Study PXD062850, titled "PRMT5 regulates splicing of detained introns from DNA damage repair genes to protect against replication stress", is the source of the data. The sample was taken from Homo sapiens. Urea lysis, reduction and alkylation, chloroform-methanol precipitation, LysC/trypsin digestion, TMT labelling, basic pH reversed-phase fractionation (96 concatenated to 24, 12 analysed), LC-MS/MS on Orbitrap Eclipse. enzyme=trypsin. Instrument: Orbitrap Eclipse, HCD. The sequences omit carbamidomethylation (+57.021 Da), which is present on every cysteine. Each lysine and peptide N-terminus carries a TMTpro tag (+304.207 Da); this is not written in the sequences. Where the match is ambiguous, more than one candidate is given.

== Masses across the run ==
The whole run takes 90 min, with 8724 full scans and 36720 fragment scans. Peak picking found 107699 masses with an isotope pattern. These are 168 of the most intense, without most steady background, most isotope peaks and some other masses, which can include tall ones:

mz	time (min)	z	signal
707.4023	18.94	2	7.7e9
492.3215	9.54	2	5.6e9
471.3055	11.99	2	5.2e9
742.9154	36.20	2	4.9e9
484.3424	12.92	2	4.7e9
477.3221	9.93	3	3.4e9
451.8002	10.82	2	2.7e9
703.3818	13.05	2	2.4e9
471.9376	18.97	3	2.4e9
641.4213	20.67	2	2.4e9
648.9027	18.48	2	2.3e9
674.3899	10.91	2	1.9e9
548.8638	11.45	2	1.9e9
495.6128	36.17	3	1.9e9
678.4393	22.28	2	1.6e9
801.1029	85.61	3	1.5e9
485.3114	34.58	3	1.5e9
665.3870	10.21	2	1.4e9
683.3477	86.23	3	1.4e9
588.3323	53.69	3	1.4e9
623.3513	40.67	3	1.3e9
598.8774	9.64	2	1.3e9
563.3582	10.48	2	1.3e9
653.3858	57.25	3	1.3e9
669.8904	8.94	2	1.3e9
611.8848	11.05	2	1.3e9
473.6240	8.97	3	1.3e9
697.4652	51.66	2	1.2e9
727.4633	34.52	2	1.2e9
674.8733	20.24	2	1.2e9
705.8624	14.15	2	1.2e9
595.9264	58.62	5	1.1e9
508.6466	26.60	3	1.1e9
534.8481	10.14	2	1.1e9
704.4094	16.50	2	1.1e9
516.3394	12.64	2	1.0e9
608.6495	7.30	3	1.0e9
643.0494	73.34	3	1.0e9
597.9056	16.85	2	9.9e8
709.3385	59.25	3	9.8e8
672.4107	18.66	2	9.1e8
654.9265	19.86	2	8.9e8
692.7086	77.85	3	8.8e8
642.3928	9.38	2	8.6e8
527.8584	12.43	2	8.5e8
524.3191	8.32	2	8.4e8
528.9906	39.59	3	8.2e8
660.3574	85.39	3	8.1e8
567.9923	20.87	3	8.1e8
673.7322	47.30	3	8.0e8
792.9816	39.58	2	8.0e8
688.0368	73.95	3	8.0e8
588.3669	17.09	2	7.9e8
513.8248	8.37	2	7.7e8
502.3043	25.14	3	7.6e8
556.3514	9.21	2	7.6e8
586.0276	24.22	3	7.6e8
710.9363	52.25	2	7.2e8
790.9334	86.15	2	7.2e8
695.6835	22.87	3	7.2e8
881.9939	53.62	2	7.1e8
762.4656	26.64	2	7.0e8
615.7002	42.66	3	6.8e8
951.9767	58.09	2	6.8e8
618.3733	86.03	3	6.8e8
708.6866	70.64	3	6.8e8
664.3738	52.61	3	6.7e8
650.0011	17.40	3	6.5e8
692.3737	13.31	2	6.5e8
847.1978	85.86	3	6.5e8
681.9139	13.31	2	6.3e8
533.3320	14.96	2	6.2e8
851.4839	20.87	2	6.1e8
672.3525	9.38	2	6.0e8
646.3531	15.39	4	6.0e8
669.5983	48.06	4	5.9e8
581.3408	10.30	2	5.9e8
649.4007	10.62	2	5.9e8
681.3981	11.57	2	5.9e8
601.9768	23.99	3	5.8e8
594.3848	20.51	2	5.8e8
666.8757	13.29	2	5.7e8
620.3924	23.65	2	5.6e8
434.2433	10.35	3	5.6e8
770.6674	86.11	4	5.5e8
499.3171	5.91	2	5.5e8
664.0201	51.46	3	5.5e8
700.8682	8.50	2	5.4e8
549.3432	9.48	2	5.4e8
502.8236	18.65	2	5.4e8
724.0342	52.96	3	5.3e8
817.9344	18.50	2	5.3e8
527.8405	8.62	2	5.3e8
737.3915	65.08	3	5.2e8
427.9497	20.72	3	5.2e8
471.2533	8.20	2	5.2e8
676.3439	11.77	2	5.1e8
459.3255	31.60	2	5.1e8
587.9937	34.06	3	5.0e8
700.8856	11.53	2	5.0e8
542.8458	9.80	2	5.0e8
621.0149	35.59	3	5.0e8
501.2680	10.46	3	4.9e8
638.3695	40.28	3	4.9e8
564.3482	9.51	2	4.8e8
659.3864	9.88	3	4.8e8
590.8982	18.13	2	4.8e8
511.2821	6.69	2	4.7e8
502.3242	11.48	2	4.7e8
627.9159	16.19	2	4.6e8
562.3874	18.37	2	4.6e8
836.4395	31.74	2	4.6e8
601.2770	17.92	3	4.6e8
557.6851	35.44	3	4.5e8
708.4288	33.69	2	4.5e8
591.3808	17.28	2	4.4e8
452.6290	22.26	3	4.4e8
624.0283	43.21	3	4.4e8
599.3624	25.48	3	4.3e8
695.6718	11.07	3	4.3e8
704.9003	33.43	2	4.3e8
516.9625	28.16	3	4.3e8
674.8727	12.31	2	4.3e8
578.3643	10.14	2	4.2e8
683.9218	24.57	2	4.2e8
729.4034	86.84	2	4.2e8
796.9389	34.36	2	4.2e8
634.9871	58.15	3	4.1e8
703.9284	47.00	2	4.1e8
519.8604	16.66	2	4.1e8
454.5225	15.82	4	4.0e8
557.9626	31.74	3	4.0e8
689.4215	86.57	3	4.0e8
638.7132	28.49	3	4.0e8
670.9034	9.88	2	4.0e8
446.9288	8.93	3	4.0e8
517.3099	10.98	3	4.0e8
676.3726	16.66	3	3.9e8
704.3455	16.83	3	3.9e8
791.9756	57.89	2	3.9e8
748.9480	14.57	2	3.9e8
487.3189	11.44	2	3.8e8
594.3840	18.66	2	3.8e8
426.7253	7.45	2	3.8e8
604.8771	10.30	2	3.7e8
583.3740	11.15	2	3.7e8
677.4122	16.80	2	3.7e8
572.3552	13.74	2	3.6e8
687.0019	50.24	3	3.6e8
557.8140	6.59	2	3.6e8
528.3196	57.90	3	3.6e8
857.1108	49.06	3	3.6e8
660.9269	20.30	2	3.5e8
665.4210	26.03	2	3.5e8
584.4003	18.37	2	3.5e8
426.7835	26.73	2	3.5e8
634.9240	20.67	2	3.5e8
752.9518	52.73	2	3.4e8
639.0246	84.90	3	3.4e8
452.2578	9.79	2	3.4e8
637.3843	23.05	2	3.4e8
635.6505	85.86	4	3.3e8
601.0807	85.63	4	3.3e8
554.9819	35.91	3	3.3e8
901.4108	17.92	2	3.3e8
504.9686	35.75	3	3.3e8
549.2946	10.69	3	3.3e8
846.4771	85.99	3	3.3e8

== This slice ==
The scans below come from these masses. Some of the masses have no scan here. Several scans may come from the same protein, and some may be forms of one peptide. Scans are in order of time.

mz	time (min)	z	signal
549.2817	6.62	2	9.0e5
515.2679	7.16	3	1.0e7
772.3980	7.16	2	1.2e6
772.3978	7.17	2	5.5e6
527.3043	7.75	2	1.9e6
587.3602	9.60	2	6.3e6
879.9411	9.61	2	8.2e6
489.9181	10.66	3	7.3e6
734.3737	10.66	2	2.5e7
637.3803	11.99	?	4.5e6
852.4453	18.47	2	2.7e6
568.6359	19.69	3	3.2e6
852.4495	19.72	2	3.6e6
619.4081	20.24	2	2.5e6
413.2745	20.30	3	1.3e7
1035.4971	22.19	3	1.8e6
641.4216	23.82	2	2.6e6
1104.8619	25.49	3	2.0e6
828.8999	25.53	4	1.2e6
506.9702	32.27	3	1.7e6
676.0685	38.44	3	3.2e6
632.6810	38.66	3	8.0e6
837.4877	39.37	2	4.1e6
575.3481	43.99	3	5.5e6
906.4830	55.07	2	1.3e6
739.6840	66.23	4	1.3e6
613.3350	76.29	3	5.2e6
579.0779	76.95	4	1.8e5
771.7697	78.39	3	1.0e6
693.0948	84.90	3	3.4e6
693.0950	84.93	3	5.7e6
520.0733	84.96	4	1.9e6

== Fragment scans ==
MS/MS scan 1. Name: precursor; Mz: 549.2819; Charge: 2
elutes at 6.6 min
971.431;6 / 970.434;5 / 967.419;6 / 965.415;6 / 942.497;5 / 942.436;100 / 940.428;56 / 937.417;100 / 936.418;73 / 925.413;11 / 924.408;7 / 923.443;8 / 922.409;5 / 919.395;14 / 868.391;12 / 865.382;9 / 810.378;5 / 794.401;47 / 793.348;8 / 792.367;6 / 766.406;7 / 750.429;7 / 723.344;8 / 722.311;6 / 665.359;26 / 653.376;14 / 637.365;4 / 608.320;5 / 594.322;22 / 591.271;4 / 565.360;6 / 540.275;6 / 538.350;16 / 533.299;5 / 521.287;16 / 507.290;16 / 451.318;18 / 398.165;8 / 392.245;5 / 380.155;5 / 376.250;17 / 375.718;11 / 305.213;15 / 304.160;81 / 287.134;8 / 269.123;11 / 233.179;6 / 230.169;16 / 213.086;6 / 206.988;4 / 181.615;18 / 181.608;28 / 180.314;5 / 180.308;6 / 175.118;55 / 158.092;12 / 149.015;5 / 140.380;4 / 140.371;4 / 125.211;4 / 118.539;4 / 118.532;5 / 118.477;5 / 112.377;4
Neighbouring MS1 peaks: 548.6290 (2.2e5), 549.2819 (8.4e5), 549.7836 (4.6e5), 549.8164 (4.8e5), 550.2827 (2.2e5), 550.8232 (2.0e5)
Identified fragments: y1 = 175.118; y2 = 304.160; y5 = 591.271; y6 = 722.311; b1 = 376.250; b2 = 507.290; b3 = 594.322; b4 = 665.359; b5 = 794.401; b6 = 923.443; y1-NH3 = 158.092; y2-NH3 = 287.134; a4 = 637.365; a5 = 766.406; precursor-H2O++ = 540.275; cleaved tag = 305.213
Peptide: AMSAEER
How sure: 0.99
Source protein: 5-formyltetrahydrofolate cyclo-ligase (MTHFS, P49914)

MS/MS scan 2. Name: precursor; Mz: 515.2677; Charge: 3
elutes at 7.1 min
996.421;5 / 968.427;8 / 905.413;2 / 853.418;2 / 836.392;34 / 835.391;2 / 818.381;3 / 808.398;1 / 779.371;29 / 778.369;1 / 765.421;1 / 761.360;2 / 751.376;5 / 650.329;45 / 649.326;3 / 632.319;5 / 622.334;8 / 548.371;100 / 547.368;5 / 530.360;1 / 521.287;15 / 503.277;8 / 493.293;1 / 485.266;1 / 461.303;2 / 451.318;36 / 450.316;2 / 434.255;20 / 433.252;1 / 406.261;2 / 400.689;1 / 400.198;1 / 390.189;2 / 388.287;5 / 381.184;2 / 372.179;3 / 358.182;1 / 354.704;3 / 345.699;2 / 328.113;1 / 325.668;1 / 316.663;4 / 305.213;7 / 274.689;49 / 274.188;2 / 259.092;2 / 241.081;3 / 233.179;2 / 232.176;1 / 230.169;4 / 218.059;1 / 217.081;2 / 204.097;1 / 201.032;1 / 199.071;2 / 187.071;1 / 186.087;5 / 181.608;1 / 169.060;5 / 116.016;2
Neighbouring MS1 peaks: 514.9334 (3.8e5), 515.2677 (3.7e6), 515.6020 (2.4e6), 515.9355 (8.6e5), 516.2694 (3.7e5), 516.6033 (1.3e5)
Identified fragments: y1 = 451.318; y2 = 548.371; y2++ = 274.689; y3++ = 354.704; y4 = 765.421; b1 = 434.255; b2 = 521.287; b3 = 650.329; b4 = 779.371; b5 = 836.392; b6 = 996.421; y2-H2O = 530.360; b2-H2O = 503.277; b3-H2O = 632.319; b4-H2O = 761.360; b5-H2O = 818.381; a1 = 406.261; a2 = 493.293; a3 = 622.334; a4 = 751.376; a5 = 808.398; a6 = 968.427; int(EG-H2O) = 169.060; int(EG) = 187.071; int(SE-H2O) = 199.071; int(SE) = 217.081; int(GC) = 218.059; int(EE-H2O) = 241.081; int(EE) = 259.092; cleaved tag = 305.213
Peptide: ESEEGCPK
How sure: 0.99
Source protein: 17S U2 SnRNP complex component HTATSF1 (HTATSF1, O43719)

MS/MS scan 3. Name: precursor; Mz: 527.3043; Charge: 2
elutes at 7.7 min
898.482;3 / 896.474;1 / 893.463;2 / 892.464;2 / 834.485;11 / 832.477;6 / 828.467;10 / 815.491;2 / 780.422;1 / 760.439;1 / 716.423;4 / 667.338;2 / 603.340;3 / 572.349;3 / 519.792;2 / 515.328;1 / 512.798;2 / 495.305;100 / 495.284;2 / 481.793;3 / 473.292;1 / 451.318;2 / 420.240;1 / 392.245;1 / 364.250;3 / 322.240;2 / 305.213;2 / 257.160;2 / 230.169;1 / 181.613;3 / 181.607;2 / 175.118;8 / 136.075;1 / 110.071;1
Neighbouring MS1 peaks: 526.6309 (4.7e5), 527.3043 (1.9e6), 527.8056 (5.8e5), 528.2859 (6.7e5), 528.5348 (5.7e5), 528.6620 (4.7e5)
Identified fragments: y1 = 175.118; y5 = 515.328; b1 = 392.245; b4 = 667.338; b5 = 780.422; y2-NH3 = 257.160; b4-CH4SO = 603.340; b5-CH4SO = 716.423; b6-CH4SO = 815.491; a1 = 364.250; precursor-CH4SO++ = 495.305; cleaved tag = 305.213
Peptide: SM[Oxidation]GAIVR
How sure: 0.90
Source protein: NAD(P) transhydrogenase, mitochondrial (NNT, Q13423)

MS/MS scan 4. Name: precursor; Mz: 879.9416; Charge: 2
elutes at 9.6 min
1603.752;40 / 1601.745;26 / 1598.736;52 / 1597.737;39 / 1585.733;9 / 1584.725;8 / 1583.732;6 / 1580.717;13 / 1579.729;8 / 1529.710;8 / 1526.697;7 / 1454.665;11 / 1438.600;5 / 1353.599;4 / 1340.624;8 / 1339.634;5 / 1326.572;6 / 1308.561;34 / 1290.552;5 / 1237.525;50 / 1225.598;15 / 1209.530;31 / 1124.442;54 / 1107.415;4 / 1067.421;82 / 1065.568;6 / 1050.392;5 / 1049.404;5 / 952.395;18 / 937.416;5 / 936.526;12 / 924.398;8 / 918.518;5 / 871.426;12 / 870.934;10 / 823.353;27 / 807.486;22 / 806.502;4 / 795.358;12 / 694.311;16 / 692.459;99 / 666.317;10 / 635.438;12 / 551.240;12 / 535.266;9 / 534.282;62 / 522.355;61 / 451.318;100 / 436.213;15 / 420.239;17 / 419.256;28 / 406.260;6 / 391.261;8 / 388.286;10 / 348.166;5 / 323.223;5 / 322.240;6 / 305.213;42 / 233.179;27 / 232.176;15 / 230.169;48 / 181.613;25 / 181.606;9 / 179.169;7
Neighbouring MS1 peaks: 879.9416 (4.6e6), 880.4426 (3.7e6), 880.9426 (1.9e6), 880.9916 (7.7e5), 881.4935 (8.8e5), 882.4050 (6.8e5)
Identified fragments: y1 = 451.318; y2 = 522.355; y3 = 635.438; y4 = 692.459; y5 = 807.486; y6 = 936.526; y7 = 1065.568; y8 = 1225.598; y9 = 1340.624; b1 = 419.256; b2 = 534.282; b3 = 694.311; b4 = 823.353; b5 = 952.395; b6 = 1067.421; b7 = 1124.442; b8 = 1237.525; b9 = 1308.561; y6-H2O = 918.518; b6-H2O = 1049.404; b6-NH3 = 1050.392; b7-NH3 = 1107.415; b9-H2O = 1290.552; a1 = 391.261; a3 = 666.317; a4 = 795.358; a5 = 924.398; a8 = 1209.530; precursor-H2O++ = 870.934; precursor-NH3++ = 871.426; cleaved tag = 305.213
Peptide: NDCEEN[Deamidated]GLAK
How sure: 0.99
Source protein: 17S U2 SnRNP complex component HTATSF1 (HTATSF1, O43719)

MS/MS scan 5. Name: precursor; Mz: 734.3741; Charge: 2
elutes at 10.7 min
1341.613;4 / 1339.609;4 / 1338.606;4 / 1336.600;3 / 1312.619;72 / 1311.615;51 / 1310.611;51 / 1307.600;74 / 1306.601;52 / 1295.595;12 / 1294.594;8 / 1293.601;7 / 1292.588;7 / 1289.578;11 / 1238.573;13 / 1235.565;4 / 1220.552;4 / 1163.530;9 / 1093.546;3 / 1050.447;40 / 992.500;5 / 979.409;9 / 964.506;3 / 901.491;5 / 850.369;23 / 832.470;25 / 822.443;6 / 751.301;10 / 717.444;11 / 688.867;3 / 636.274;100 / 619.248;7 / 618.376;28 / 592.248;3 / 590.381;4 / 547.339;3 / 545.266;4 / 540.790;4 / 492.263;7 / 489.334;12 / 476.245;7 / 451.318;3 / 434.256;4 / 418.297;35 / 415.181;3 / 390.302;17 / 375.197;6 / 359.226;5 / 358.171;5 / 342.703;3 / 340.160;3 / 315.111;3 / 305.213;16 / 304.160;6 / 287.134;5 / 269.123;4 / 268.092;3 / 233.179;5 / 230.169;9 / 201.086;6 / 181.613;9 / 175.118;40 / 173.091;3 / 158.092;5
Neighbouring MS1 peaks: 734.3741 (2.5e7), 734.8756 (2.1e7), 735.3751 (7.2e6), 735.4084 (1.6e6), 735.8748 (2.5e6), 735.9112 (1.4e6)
Identified fragments: y1 = 175.118; y2 = 304.160; y3 = 375.197; y4 = 476.245; y5 = 636.274; y6 = 751.301; y7 = 850.369; y8 = 979.409; y9 = 1050.447; b1 = 418.297; b2 = 489.334; b3 = 618.376; b4 = 717.444; b5 = 832.470; b6 = 992.500; b7 = 1093.546; y1-NH3 = 158.092; y2-NH3 = 287.134; y3-NH3 = 358.171; y5-NH3 = 619.248; a1 = 390.302; a3 = 590.381; a6 = 964.506; int(TA) = 173.091; int(AE) = 201.086; int(AEVD) = 415.181; cleaved tag = 305.213
Peptide: IAEVDCTAER
How sure: 0.99
Source protein: Thioredoxin domain-containing protein 5 (TXNDC5, Q8NBS9)

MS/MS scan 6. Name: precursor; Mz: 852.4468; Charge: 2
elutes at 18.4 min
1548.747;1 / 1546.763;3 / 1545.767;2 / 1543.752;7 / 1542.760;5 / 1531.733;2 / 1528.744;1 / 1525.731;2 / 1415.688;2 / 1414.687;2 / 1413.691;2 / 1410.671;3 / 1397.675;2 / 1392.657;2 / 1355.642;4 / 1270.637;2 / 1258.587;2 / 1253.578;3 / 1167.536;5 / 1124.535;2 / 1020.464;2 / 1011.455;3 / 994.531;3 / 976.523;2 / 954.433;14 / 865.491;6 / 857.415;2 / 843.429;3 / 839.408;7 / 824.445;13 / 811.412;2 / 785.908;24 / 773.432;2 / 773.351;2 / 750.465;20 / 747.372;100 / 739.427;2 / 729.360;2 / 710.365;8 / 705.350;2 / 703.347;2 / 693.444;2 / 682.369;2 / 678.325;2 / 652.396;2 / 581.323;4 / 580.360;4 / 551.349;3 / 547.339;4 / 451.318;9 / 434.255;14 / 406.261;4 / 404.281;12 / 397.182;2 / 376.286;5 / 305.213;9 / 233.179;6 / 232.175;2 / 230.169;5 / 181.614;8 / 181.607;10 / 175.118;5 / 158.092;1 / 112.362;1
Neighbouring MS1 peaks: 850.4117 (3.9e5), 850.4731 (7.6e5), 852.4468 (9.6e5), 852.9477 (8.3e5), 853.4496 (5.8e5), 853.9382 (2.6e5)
Identified fragments: y1 = 451.318; y2 = 580.360; y3 = 693.444; y4 = 750.465; y5 = 865.491; y6 = 994.531; y8 = 1270.637; b1 = 434.255; b2 = 581.323; b3 = 710.365; b4 = 839.408; b5 = 954.433; b6 = 1011.455; b7 = 1124.535; b8 = 1253.578; y6-H2O = 976.523; a1 = 406.261; a3 = 682.369; a4 = 811.412; cleaved tag = 305.213
Peptide: EFEEN[Deamidated]GLEK
How sure: 0.99
Source protein: 17S U2 SnRNP complex component HTATSF1 (HTATSF1, O43719)

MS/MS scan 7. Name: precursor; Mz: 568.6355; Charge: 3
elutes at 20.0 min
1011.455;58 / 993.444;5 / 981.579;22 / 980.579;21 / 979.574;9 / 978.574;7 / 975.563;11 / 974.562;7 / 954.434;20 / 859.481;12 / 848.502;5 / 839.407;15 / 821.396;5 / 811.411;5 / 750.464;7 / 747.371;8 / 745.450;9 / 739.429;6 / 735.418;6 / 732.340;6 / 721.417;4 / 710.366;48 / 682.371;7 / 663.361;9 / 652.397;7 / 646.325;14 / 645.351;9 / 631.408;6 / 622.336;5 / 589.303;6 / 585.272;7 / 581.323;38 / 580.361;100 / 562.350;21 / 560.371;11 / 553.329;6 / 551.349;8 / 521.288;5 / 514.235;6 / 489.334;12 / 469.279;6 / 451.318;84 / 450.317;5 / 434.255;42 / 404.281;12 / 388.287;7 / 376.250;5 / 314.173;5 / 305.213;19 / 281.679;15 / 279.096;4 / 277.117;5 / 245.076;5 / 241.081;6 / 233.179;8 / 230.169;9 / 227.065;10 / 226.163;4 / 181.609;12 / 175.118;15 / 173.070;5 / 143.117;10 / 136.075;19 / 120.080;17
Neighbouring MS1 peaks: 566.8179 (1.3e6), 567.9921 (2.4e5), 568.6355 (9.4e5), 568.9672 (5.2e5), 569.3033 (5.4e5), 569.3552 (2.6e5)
The same neutral mass as scan 6, in a different charge state, but 2 min later. The peaks in common include scan 6's b2, b3, b4, b5, b6, y1, y2 and y4.
Identified fragments: y1 = 451.318; y1++ = 226.163; y2 = 580.361; y4 = 750.464; b1 = 434.255; b2 = 581.323; b3 = 710.366; b4 = 839.407; b5 = 954.434; b6 = 1011.455; y2-H2O = 562.350; y2-H2O++ = 281.679; b4-H2O = 821.396; b6-H2O = 993.444; a2 = 553.329; a3 = 682.371; a4 = 811.411; int(EN[Deamidated]-H2O) = 227.065; int(EN[Deamidated]) = 245.076; int(FE) = 277.117; imm. F = 120.080; cleaved tag = 305.213
Peptide: EFEEN[Deamidated]GLEK
How sure: 0.99
Source protein: 17S U2 SnRNP complex component HTATSF1 (HTATSF1, O43719)

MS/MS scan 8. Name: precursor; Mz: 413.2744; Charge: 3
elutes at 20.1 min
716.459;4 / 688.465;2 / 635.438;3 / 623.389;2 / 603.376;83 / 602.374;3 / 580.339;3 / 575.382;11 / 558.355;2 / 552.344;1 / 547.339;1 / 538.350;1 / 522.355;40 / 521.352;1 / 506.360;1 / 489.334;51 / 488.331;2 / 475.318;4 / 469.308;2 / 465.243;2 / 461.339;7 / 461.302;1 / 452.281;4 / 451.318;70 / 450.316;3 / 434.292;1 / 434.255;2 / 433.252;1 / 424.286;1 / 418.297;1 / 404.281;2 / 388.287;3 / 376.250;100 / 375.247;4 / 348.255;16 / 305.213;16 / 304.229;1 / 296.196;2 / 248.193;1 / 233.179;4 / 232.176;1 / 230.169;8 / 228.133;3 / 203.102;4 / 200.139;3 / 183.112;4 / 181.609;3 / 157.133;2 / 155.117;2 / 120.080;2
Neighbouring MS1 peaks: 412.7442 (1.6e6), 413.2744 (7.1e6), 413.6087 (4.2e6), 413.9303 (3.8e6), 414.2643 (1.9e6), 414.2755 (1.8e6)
Identified fragments: y1 = 451.318; y2 = 522.355; y3 = 635.438; y5++ = 375.247; b1 = 376.250; b2 = 489.334; b4 = 603.376; b5 = 716.459; y1-NH3 = 434.292; a1 = 348.255; a2 = 461.339; a4 = 575.382; a5 = 688.465; int(LGG) = 228.133; cleaved tag = 305.213
Peptide: ALGGLAK
How sure: 0.98
Source protein: Ankyrin repeat domain-containing protein 35 (ANKRD35, Q8N283)

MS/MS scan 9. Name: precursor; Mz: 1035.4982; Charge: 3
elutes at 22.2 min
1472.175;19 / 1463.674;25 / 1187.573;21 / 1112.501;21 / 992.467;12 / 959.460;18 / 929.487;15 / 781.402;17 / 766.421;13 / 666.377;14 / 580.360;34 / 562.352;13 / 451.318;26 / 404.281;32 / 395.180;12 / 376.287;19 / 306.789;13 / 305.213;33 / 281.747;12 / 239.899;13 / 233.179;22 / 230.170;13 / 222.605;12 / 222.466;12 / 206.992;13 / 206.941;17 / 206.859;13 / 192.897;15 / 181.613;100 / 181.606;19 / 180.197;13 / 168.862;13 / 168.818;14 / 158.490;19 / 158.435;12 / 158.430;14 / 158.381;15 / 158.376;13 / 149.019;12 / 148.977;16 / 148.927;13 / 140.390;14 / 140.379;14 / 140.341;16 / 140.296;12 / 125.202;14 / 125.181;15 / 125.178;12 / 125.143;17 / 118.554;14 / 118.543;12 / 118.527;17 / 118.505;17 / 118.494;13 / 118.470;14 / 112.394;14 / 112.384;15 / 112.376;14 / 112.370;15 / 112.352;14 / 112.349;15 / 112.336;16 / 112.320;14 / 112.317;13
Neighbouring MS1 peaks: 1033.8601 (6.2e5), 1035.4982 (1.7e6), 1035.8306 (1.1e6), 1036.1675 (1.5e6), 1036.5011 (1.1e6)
Identified fragments: y1 = 451.318; y2 = 580.360; y4 = 766.421; y5 = 929.487; y7 = 1187.573; b1 = 404.281; b3 = 666.377; b4 = 781.402; b7 = 1112.501; b11++ = 959.460; y2-H2O = 562.352; a1 = 376.287; cleaved tag = 305.213
Peptide: VFDDESDEKEDEEYADEK
How sure: 0.99
Source protein: 17S U2 SnRNP complex component HTATSF1 (HTATSF1, O43719)

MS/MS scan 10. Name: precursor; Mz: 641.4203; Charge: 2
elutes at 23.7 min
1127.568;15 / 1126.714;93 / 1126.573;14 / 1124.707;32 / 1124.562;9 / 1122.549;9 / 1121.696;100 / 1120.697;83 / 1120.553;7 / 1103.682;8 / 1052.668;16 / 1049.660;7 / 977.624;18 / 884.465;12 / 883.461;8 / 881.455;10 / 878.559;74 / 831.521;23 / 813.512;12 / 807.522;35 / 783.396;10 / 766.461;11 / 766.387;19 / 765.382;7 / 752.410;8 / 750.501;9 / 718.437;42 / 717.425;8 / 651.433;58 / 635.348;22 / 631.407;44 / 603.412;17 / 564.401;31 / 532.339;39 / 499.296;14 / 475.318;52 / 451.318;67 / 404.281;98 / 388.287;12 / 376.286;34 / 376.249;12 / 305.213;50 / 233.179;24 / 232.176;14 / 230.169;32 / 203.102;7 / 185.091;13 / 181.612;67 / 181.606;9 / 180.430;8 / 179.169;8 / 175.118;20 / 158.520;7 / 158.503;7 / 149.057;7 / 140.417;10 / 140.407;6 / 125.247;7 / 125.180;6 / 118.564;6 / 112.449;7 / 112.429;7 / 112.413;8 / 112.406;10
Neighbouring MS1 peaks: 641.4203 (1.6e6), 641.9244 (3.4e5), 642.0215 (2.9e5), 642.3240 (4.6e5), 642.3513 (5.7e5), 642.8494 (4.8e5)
Identified fragments: y1 = 451.318; y2 = 564.401; y3 = 651.433; y4 = 750.501; y5 = 807.522; y6 = 878.559; b1 = 404.281; b2 = 475.318; b3 = 532.339; b4 = 631.407; b5 = 718.437; b6 = 831.521; b6-H2O = 813.512; a1 = 376.286; a4 = 603.412; cleaved tag = 305.213
Peptide: VAGVSLK
How sure: 0.55
Next best: VAGSVLK, 0.20

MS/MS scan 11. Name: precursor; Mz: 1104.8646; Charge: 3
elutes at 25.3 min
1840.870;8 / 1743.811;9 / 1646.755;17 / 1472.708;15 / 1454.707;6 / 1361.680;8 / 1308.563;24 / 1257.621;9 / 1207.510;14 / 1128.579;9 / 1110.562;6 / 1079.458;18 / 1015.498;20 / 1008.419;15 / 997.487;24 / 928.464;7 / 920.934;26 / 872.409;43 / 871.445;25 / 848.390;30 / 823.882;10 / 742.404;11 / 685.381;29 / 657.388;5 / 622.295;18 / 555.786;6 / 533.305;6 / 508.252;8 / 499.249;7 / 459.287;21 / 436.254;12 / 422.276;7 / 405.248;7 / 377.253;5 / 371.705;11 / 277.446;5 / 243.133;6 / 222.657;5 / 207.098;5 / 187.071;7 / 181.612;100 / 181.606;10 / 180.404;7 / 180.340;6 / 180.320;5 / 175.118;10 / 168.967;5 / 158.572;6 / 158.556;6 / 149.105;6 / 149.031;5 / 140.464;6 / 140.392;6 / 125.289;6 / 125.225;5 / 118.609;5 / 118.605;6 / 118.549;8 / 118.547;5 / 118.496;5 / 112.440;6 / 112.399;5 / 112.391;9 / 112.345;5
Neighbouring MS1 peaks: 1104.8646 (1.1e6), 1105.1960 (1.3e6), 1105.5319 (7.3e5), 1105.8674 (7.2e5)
Identified fragments: y1 = 175.118; y5 = 622.295; y7 = 848.390; y8 = 1008.419; y9 = 1079.458; y10 = 1207.510; y11 = 1308.563; y14 = 1646.755; y14++ = 823.882; y15 = 1743.811; y15++ = 872.409; y16 = 1840.870; y16++ = 920.934; b2 = 459.287; b4 = 685.381; b5 = 742.404; b6 = 871.445; b7 = 928.464; b8 = 1015.498; b9 = 1128.579; b10 = 1257.621; b12 = 1472.708; b8-H2O = 997.487; b9-H2O = 1110.562; b12-H2O = 1454.707; a4 = 657.388; int(EG) = 187.071; int(LE) = 243.133; int(PPPL) = 405.248; int(PPLQ) = 436.254; int(PPPLQ) = 533.305
Peptide: PGPEGEGSLESQPPPLQTQACPESSCLR
How sure: 0.99
Source protein: Protein HEXIM1 (HEXIM1, O94992)

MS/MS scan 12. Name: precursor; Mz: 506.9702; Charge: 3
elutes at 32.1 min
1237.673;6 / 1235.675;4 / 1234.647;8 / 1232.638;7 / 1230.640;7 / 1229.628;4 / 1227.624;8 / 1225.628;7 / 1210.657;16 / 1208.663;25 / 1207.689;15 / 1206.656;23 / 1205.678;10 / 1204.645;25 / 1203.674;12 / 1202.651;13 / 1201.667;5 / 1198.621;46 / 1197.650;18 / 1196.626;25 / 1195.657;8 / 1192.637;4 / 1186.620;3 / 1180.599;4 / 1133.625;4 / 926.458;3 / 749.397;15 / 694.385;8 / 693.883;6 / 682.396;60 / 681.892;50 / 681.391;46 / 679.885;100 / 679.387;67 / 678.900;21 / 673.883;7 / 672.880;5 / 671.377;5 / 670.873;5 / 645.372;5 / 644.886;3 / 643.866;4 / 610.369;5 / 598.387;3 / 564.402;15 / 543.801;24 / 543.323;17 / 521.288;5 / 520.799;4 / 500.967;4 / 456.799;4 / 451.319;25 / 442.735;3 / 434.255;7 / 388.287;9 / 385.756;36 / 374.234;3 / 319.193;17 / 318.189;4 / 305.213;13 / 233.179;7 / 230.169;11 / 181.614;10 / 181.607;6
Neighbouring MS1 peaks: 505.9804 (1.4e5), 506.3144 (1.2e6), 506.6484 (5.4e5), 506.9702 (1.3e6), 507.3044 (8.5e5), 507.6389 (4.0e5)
Identified fragments: none made
Peptide: unassigned

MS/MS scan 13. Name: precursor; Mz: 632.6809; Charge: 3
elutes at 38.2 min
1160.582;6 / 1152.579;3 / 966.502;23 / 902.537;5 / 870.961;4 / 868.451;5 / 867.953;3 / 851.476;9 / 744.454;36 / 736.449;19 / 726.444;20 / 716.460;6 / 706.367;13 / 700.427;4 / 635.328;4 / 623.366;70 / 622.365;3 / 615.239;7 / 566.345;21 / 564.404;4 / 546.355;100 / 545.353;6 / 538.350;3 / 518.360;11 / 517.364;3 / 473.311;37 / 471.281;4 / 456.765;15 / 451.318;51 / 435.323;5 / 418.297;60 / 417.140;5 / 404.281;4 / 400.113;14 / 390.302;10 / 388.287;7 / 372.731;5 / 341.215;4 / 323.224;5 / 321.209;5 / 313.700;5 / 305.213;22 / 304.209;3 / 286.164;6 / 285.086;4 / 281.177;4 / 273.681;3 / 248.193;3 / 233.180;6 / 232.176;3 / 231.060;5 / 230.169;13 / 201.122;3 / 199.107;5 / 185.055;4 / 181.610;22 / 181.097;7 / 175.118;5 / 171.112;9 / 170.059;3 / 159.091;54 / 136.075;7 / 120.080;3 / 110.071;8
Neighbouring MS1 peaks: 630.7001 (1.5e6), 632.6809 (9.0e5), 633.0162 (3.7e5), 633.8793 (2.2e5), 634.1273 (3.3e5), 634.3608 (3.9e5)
Identified fragments: y1 = 451.318; y2 = 566.345; y3 = 623.366; y4 = 736.449; y5 = 851.476; y6 = 966.502; y7 = 1152.579; b1 = 418.297; b2 = 546.355; b4 = 744.454; b7 = 1160.582; b4-H2O = 726.444; a1 = 390.302; a2 = 518.360; a4 = 716.460; int(LG) = 171.112; int(PT-H2O) = 181.097; int(PT) = 199.107; int(N[Deamidated]D) = 231.060; int(WN[Deamidated]D) = 417.140; int(PTWN[Deamidated]D) = 615.239; imm. W = 159.091; cleaved tag = 305.213
Peptide: LQPTWN[Deamidated]DLGDK
How sure: 0.99
Source protein: Thioredoxin domain-containing protein 5 (TXNDC5, Q8NBS9)

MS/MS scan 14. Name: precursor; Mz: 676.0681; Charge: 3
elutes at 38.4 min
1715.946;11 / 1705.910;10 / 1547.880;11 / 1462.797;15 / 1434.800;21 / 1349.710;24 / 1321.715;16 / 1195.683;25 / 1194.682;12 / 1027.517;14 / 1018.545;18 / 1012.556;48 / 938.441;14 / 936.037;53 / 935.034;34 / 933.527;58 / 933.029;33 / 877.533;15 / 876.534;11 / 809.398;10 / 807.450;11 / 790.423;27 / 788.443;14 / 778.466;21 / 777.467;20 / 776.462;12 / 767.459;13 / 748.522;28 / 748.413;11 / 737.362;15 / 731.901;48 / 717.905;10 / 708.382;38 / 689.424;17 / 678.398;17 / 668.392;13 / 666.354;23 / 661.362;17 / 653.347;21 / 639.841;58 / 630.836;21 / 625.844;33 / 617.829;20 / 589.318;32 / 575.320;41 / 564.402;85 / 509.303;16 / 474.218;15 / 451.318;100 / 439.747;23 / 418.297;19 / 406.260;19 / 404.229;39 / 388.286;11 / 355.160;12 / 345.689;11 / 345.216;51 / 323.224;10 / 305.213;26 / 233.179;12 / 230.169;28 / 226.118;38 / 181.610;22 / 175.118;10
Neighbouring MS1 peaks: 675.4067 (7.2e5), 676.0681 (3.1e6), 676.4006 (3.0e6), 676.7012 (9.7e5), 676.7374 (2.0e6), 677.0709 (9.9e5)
Identified fragments: y1 = 451.318; y2 = 564.402; y4 = 748.522; b3 = 689.424; b3++ = 345.216; b6++ = 509.303; b7++ = 589.318; b8++ = 639.841; b9 = 1349.710; b10 = 1462.797; b10++ = 731.901; b11++ = 788.443; y10-H2O = 1434.800; y10-H2O++ = 717.905; y11-H2O = 1547.880; b8-H2O++ = 630.836; b9-H2O++ = 666.354; a9 = 1321.715; cleaved tag = 305.213
Peptide: RLDLTNCTAILK
How sure: 0.99
Source protein: Kelch repeat and BTB domain-containing protein 6 (KBTBD6, Q86V97) (or a close relative)

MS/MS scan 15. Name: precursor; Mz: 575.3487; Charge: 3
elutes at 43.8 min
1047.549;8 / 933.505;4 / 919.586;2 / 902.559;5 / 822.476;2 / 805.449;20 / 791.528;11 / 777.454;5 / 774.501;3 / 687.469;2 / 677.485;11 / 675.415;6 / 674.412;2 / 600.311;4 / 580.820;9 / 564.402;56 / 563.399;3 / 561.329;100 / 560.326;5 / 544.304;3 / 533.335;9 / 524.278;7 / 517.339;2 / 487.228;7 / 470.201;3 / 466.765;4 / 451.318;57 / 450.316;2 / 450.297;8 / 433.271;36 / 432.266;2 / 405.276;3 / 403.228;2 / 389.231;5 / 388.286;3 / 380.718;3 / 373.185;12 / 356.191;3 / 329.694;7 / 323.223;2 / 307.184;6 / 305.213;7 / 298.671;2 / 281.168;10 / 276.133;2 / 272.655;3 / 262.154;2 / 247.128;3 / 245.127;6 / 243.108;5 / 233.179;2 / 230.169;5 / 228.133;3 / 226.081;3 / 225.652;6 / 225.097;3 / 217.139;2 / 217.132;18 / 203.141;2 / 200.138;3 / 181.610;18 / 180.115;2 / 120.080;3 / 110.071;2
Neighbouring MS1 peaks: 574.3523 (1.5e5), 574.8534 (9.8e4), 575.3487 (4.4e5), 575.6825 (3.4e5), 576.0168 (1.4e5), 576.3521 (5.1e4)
Identified fragments: y1 = 451.318; y2 = 564.402; y3 = 677.485; y4 = 791.528; y5 = 919.586; b1 = 433.271; b2 = 561.329; b4 = 805.449; b5 = 933.505; b6 = 1047.549; y4-NH3 = 774.501; y5-NH3 = 902.559; b2-NH3 = 544.304; a1 = 405.276; a2 = 533.335; a4 = 777.454; int(NL-CO) = 200.138; int(PF-CO) = 217.132; int(NL) = 228.133; int(QN) = 243.108; int(PF) = 245.127; int(FQ) = 276.133; int(QNL) = 356.191; int(QPF) = 373.185; int(PFQN) = 487.228; int(PFQNL) = 600.311; imm. F = 120.080; cleaved tag = 305.213
Peptide: QQPFQNLLK
How sure: 0.99
Source protein: Regulator of nonsense transcripts 2 (UPF2, Q9HAU5)

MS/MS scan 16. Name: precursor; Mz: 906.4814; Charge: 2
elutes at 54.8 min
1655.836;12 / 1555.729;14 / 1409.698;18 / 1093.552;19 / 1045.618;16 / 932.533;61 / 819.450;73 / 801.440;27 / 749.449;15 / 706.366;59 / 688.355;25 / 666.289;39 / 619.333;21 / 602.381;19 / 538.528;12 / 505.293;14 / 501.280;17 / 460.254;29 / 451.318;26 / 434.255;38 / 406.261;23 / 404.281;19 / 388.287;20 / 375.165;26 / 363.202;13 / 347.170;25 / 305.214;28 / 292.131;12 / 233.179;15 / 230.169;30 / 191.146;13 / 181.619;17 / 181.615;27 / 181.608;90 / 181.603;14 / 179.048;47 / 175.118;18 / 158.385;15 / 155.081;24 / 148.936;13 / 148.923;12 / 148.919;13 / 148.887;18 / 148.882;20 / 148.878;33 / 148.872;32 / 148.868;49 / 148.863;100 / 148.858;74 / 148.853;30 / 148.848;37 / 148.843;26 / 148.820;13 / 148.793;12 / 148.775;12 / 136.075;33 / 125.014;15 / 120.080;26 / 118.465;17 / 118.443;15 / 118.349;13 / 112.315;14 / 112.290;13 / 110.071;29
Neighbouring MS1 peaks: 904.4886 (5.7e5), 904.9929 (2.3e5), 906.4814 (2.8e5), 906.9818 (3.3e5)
Identified fragments: y1 = 179.048; y2 = 292.131; y6 = 666.289; b1 = 434.255; b2 = 505.293; b3 = 619.333; b4 = 706.366; b5 = 819.450; b6 = 932.533; b7 = 1045.618; b4-H2O = 688.355; b5-H2O = 801.440; a1 = 406.261; int(PGYG) = 375.165; imm. Y = 136.075; cleaved tag = 305.214
Peptide: EANSIIITPGYGLC
How sure: 0.99
Source protein: NAD(P) transhydrogenase, mitochondrial (NNT, Q13423)

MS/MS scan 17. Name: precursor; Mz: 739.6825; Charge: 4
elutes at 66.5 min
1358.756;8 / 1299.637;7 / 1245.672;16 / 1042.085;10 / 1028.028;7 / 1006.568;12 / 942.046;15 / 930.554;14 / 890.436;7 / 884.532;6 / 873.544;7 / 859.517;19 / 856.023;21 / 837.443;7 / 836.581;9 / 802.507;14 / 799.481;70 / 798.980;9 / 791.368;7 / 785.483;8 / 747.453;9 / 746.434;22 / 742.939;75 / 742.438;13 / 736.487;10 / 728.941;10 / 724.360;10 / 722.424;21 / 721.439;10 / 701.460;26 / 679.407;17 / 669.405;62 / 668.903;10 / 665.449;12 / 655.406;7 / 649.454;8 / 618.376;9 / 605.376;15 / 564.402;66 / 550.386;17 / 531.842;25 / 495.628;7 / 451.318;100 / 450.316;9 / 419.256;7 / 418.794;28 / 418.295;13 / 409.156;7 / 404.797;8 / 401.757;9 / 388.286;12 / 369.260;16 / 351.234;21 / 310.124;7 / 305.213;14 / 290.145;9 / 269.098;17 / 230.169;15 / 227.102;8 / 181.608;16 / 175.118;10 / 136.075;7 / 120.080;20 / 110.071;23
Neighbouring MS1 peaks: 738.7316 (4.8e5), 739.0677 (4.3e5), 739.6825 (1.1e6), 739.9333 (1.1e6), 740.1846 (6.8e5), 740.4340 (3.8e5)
Identified fragments: y1 = 451.318; y2 = 564.402; y3 = 701.460; y3++ = 351.234; y4 = 802.507; y4++ = 401.757; y5 = 873.544; y9 = 1245.672; y10 = 1358.756; b1++ = 369.260; b2 = 836.581; b2++ = 418.794; b4++ = 531.842; b5++ = 605.376; b6++ = 669.405; b7++ = 742.939; b8++ = 799.481; b9++ = 856.023; b10++ = 884.532; b11++ = 942.046; b12++ = 1006.568; b13++ = 1042.085; y4-NH3 = 785.483; int(PE) = 227.102; imm. H = 110.071; imm. F = 120.080; cleaved tag = 305.213
Peptide: KVPEFQFLIGDEAATHLK
How sure: 0.99
Source protein: Mannose-6-phosphate isomerase (MPI, P34949)

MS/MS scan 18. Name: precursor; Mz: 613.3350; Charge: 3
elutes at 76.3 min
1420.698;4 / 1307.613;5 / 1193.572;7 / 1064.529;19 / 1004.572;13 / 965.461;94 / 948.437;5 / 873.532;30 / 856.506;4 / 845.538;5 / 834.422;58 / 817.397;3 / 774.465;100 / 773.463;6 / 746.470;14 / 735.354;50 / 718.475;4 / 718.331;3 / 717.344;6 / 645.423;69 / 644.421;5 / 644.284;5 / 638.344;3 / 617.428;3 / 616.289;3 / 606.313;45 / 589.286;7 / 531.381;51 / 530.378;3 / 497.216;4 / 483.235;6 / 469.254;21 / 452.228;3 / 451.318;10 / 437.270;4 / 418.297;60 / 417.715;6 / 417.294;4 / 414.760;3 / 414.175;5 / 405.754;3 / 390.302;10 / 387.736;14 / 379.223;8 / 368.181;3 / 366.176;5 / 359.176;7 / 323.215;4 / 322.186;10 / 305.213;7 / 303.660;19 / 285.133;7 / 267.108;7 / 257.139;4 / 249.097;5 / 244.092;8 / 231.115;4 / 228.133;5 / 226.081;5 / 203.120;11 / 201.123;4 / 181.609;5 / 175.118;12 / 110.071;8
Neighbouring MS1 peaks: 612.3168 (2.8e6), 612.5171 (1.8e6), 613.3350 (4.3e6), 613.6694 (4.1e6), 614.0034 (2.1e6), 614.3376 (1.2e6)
Identified fragments: y1 = 175.118; y2 = 322.186; y3 = 469.254; y4 = 606.313; y4++ = 303.660; y5 = 735.354; y5++ = 368.181; y6 = 834.422; y6++ = 417.715; y7 = 965.461; y7++ = 483.235; y8 = 1064.529; y9 = 1193.572; y10 = 1307.613; y11 = 1420.698; b1 = 418.297; b2 = 531.381; b3 = 645.423; b4 = 774.465; b5 = 873.532; b6 = 1004.572; y3-NH3 = 452.228; y4-NH3 = 589.286; y5-H2O = 717.344; y5-NH3 = 718.331; y5-H2O++ = 359.176; y6-NH3 = 817.397; y7-NH3 = 948.437; b5-NH3 = 856.506; a1 = 390.302; a3 = 617.428; a4 = 746.470; a5 = 845.538; int(VM-CO) = 203.120; int(NE-H2O) = 226.081; int(LN) = 228.133; int(VM) = 231.115; int(NE) = 244.092; int(EH-H2O) = 249.097; int(HF-CO) = 257.139; int(EH) = 267.108; int(HF) = 285.133; int(VEH) = 366.176; int(EHF) = 414.175; int(MVEH) = 497.216; imm. H = 110.071; cleaved tag = 305.213
Peptide: LLNEVMVEHFFR
How sure: 0.99
Source protein: E3 ubiquitin-protein transferase RMND5A (RMND5A, Q9H871)

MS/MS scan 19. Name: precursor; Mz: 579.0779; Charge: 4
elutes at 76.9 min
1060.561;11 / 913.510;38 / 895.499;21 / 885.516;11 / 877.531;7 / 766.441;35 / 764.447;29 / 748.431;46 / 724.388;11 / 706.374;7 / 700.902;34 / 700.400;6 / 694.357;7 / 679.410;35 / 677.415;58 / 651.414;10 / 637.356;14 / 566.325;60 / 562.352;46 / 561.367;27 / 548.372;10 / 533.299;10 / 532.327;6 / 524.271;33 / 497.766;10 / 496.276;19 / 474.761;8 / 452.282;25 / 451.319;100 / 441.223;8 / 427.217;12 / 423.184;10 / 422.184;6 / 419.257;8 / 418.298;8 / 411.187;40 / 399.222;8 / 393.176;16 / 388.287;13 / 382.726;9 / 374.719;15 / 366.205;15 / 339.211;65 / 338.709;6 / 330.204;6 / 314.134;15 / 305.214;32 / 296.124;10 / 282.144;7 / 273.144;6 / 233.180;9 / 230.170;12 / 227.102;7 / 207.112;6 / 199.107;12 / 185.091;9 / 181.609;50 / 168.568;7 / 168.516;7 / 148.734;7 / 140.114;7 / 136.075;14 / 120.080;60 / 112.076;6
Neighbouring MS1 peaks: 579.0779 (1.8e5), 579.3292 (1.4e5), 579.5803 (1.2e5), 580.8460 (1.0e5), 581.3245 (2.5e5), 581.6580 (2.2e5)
Identified fragments: y1 = 451.319; y3 = 677.415; y3++ = 339.211; y4 = 764.447; y4++ = 382.726; y5 = 877.531; y10++ = 700.902; b1 = 452.282; b2 = 566.325; b3 = 679.410; b4 = 766.441; b5 = 913.510; y2-H2O = 562.352; y3-H2O++ = 330.204; b4-H2O = 748.431; b5-H2O = 895.499; a3 = 651.414; a5 = 885.516; int(PS) = 185.091; int(PE-CO) = 199.107; int(PE) = 227.102; int(PPS) = 282.144; int(PSE-H2O) = 296.124; int(PSE) = 314.134; int(PPSE) = 411.187; int(PSEI) = 427.217; int(PPSEI) = 524.271; int(PPSEII) = 637.356; imm. F = 120.080; cleaved tag = 305.214
Peptide: FNLSFPPSEIISPEK
How sure: 0.99
Source protein: Regulator of nonsense transcripts 2 (UPF2, Q9HAU5)

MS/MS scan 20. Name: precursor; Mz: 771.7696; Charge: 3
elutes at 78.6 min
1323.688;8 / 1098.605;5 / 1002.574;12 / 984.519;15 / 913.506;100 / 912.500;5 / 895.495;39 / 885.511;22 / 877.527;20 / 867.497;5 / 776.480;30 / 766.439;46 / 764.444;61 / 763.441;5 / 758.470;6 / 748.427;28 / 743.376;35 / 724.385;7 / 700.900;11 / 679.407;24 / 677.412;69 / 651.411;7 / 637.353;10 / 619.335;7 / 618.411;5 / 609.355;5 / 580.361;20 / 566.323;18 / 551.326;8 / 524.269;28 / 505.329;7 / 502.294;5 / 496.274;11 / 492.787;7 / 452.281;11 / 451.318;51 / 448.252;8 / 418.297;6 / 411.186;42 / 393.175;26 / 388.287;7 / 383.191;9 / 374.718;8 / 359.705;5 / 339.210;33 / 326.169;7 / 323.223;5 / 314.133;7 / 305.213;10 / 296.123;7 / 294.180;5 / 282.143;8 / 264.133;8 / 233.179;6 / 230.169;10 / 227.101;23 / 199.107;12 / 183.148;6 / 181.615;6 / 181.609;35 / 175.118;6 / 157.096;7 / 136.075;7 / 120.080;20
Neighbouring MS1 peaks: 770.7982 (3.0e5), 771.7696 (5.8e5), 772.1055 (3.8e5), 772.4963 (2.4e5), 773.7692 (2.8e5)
Same neutral mass as scan 19, in a different charge state, but 2 min later. Recurring here: scan 19's b4, b5, y1, y3, y3++, y4, y5 and y10++.
Identified fragments: y1 = 451.318; y2 = 580.361; y3 = 677.412; y3++ = 339.210; y4 = 764.444; y5 = 877.527; y10++ = 700.900; b1 = 452.281; b2 = 566.323; b3 = 679.407; b4 = 766.439; b5 = 913.506; b9 = 1323.688; y7-H2O++ = 551.326; b4-H2O = 748.427; b5-H2O = 895.495; a3 = 651.411; a5 = 885.511; int(PE-CO) = 199.107; int(PE) = 227.101; int(PPS-H2O) = 264.133; int(PPS) = 282.143; int(PSE-H2O) = 296.123; int(PSE) = 314.133; int(PPSE) = 411.186; int(PPSEI) = 524.269; int(PPSEII) = 637.353; imm. F = 120.080; cleaved tag = 305.213
Peptide: FNLSFPPSEIISPEK
How sure: 0.99
Source protein: Regulator of nonsense transcripts 2 (UPF2, Q9HAU5)

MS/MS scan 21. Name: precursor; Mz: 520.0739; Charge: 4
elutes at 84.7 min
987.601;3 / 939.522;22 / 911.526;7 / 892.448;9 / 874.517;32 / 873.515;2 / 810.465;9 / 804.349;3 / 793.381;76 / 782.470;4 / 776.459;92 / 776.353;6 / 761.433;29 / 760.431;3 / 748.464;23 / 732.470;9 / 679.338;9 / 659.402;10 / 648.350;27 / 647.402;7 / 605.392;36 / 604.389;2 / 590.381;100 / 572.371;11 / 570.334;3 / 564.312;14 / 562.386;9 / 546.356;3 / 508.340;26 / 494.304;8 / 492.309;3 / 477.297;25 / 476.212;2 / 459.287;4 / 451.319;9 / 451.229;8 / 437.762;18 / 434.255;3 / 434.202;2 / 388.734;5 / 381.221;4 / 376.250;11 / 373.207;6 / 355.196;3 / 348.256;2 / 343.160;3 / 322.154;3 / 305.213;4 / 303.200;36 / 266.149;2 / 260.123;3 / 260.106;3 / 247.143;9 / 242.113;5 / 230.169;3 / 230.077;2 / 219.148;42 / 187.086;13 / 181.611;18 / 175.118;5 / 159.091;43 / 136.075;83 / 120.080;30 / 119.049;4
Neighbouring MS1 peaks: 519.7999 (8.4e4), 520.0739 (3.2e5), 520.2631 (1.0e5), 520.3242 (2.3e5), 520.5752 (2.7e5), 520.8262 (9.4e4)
Identified fragments: y1 = 451.319; y2 = 508.340; y3 = 605.392; y3++ = 303.200; b1 = 434.255; b3 = 648.350; b4 = 761.433; b5 = 874.517; b6 = 987.601; cleaved tag = 305.213
Peptide: EVDILISTALIPGK
How sure: 0.99
Source protein: NAD(P) transhydrogenase, mitochondrial (NNT, Q13423)

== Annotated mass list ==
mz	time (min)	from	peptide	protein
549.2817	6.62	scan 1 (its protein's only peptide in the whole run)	AMSAEER	MTHFS (rests on one peptide)
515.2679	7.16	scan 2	ESEEGCPK	HTATSF1
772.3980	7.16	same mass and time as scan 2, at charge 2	ESEEGCPK	HTATSF1
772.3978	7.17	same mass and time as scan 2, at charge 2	ESEEGCPK	HTATSF1
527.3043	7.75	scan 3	SM[Oxidation]GAIVR	NNT
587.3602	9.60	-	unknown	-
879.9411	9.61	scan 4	NDCEEN[Deamidated]GLAK	HTATSF1
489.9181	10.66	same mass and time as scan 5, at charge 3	IAEVDCTAER	TXNDC5
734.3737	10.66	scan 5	IAEVDCTAER	TXNDC5
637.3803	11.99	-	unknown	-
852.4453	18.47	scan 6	EFEEN[Deamidated]GLEK	HTATSF1
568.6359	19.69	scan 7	EFEEN[Deamidated]GLEK	HTATSF1
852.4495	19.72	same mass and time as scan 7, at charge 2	EFEEN[Deamidated]GLEK	HTATSF1
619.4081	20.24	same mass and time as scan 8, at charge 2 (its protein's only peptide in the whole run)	ALGGLAK	ANKRD35 (rests on one peptide)
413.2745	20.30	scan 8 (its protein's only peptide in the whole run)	ALGGLAK	ANKRD35 (rests on one peptide)
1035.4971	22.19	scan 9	VFDDESDEKEDEEYADEK	HTATSF1
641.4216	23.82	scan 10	VAGVSLK (uncertain)	-
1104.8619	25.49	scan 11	PGPEGEGSLESQPPPLQTQACPESSCLR	HEXIM1
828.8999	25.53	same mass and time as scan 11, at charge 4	PGPEGEGSLESQPPPLQTQACPESSCLR	HEXIM1
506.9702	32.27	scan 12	unknown	-
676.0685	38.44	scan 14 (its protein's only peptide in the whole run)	RLDLTNCTAILK	KBTBD6 (or a close relative) (rests on one peptide)
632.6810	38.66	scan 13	LQPTWN[Deamidated]DLGDK	TXNDC5
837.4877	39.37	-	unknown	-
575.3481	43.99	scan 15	QQPFQNLLK	UPF2
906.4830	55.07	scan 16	EANSIIITPGYGLC	NNT
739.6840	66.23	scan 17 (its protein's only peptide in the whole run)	KVPEFQFLIGDEAATHLK	MPI (rests on one peptide)
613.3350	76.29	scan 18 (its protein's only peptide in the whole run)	LLNEVMVEHFFR	RMND5A (rests on one peptide)
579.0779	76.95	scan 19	FNLSFPPSEIISPEK	UPF2
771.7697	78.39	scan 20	FNLSFPPSEIISPEK	UPF2
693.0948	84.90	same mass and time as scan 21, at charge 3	EVDILISTALIPGK	NNT
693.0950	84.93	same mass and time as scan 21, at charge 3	EVDILISTALIPGK	NNT
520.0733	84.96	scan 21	EVDILISTALIPGK	NNT

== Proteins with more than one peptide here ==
- Scans 2, 4, 6, 7 and 9: 4 peptides of 17S U2 SnRNP complex component HTATSF1 (HTATSF1, O43719). These scans cover residues 466-473, 510-519, 564-572 and 637-654 of its 755 residues.
- Scans 3, 16 and 21: 3 peptides of NAD(P) transhydrogenase, mitochondrial (NNT, Q13423). These scans cover residues 248-254, 310-323 and 923-936 of its 1086 residues.
- Scans 5 and 13: 2 peptides of Thioredoxin domain-containing protein 5 (TXNDC5, Q8NBS9). These scans cover residues 95-105 and 376-385 of its 432 residues.
- Scans 15, 19 and 20: 2 peptides of Regulator of nonsense transcripts 2 (UPF2, Q9HAU5). These scans cover residues 334-357 of its 1272 residues.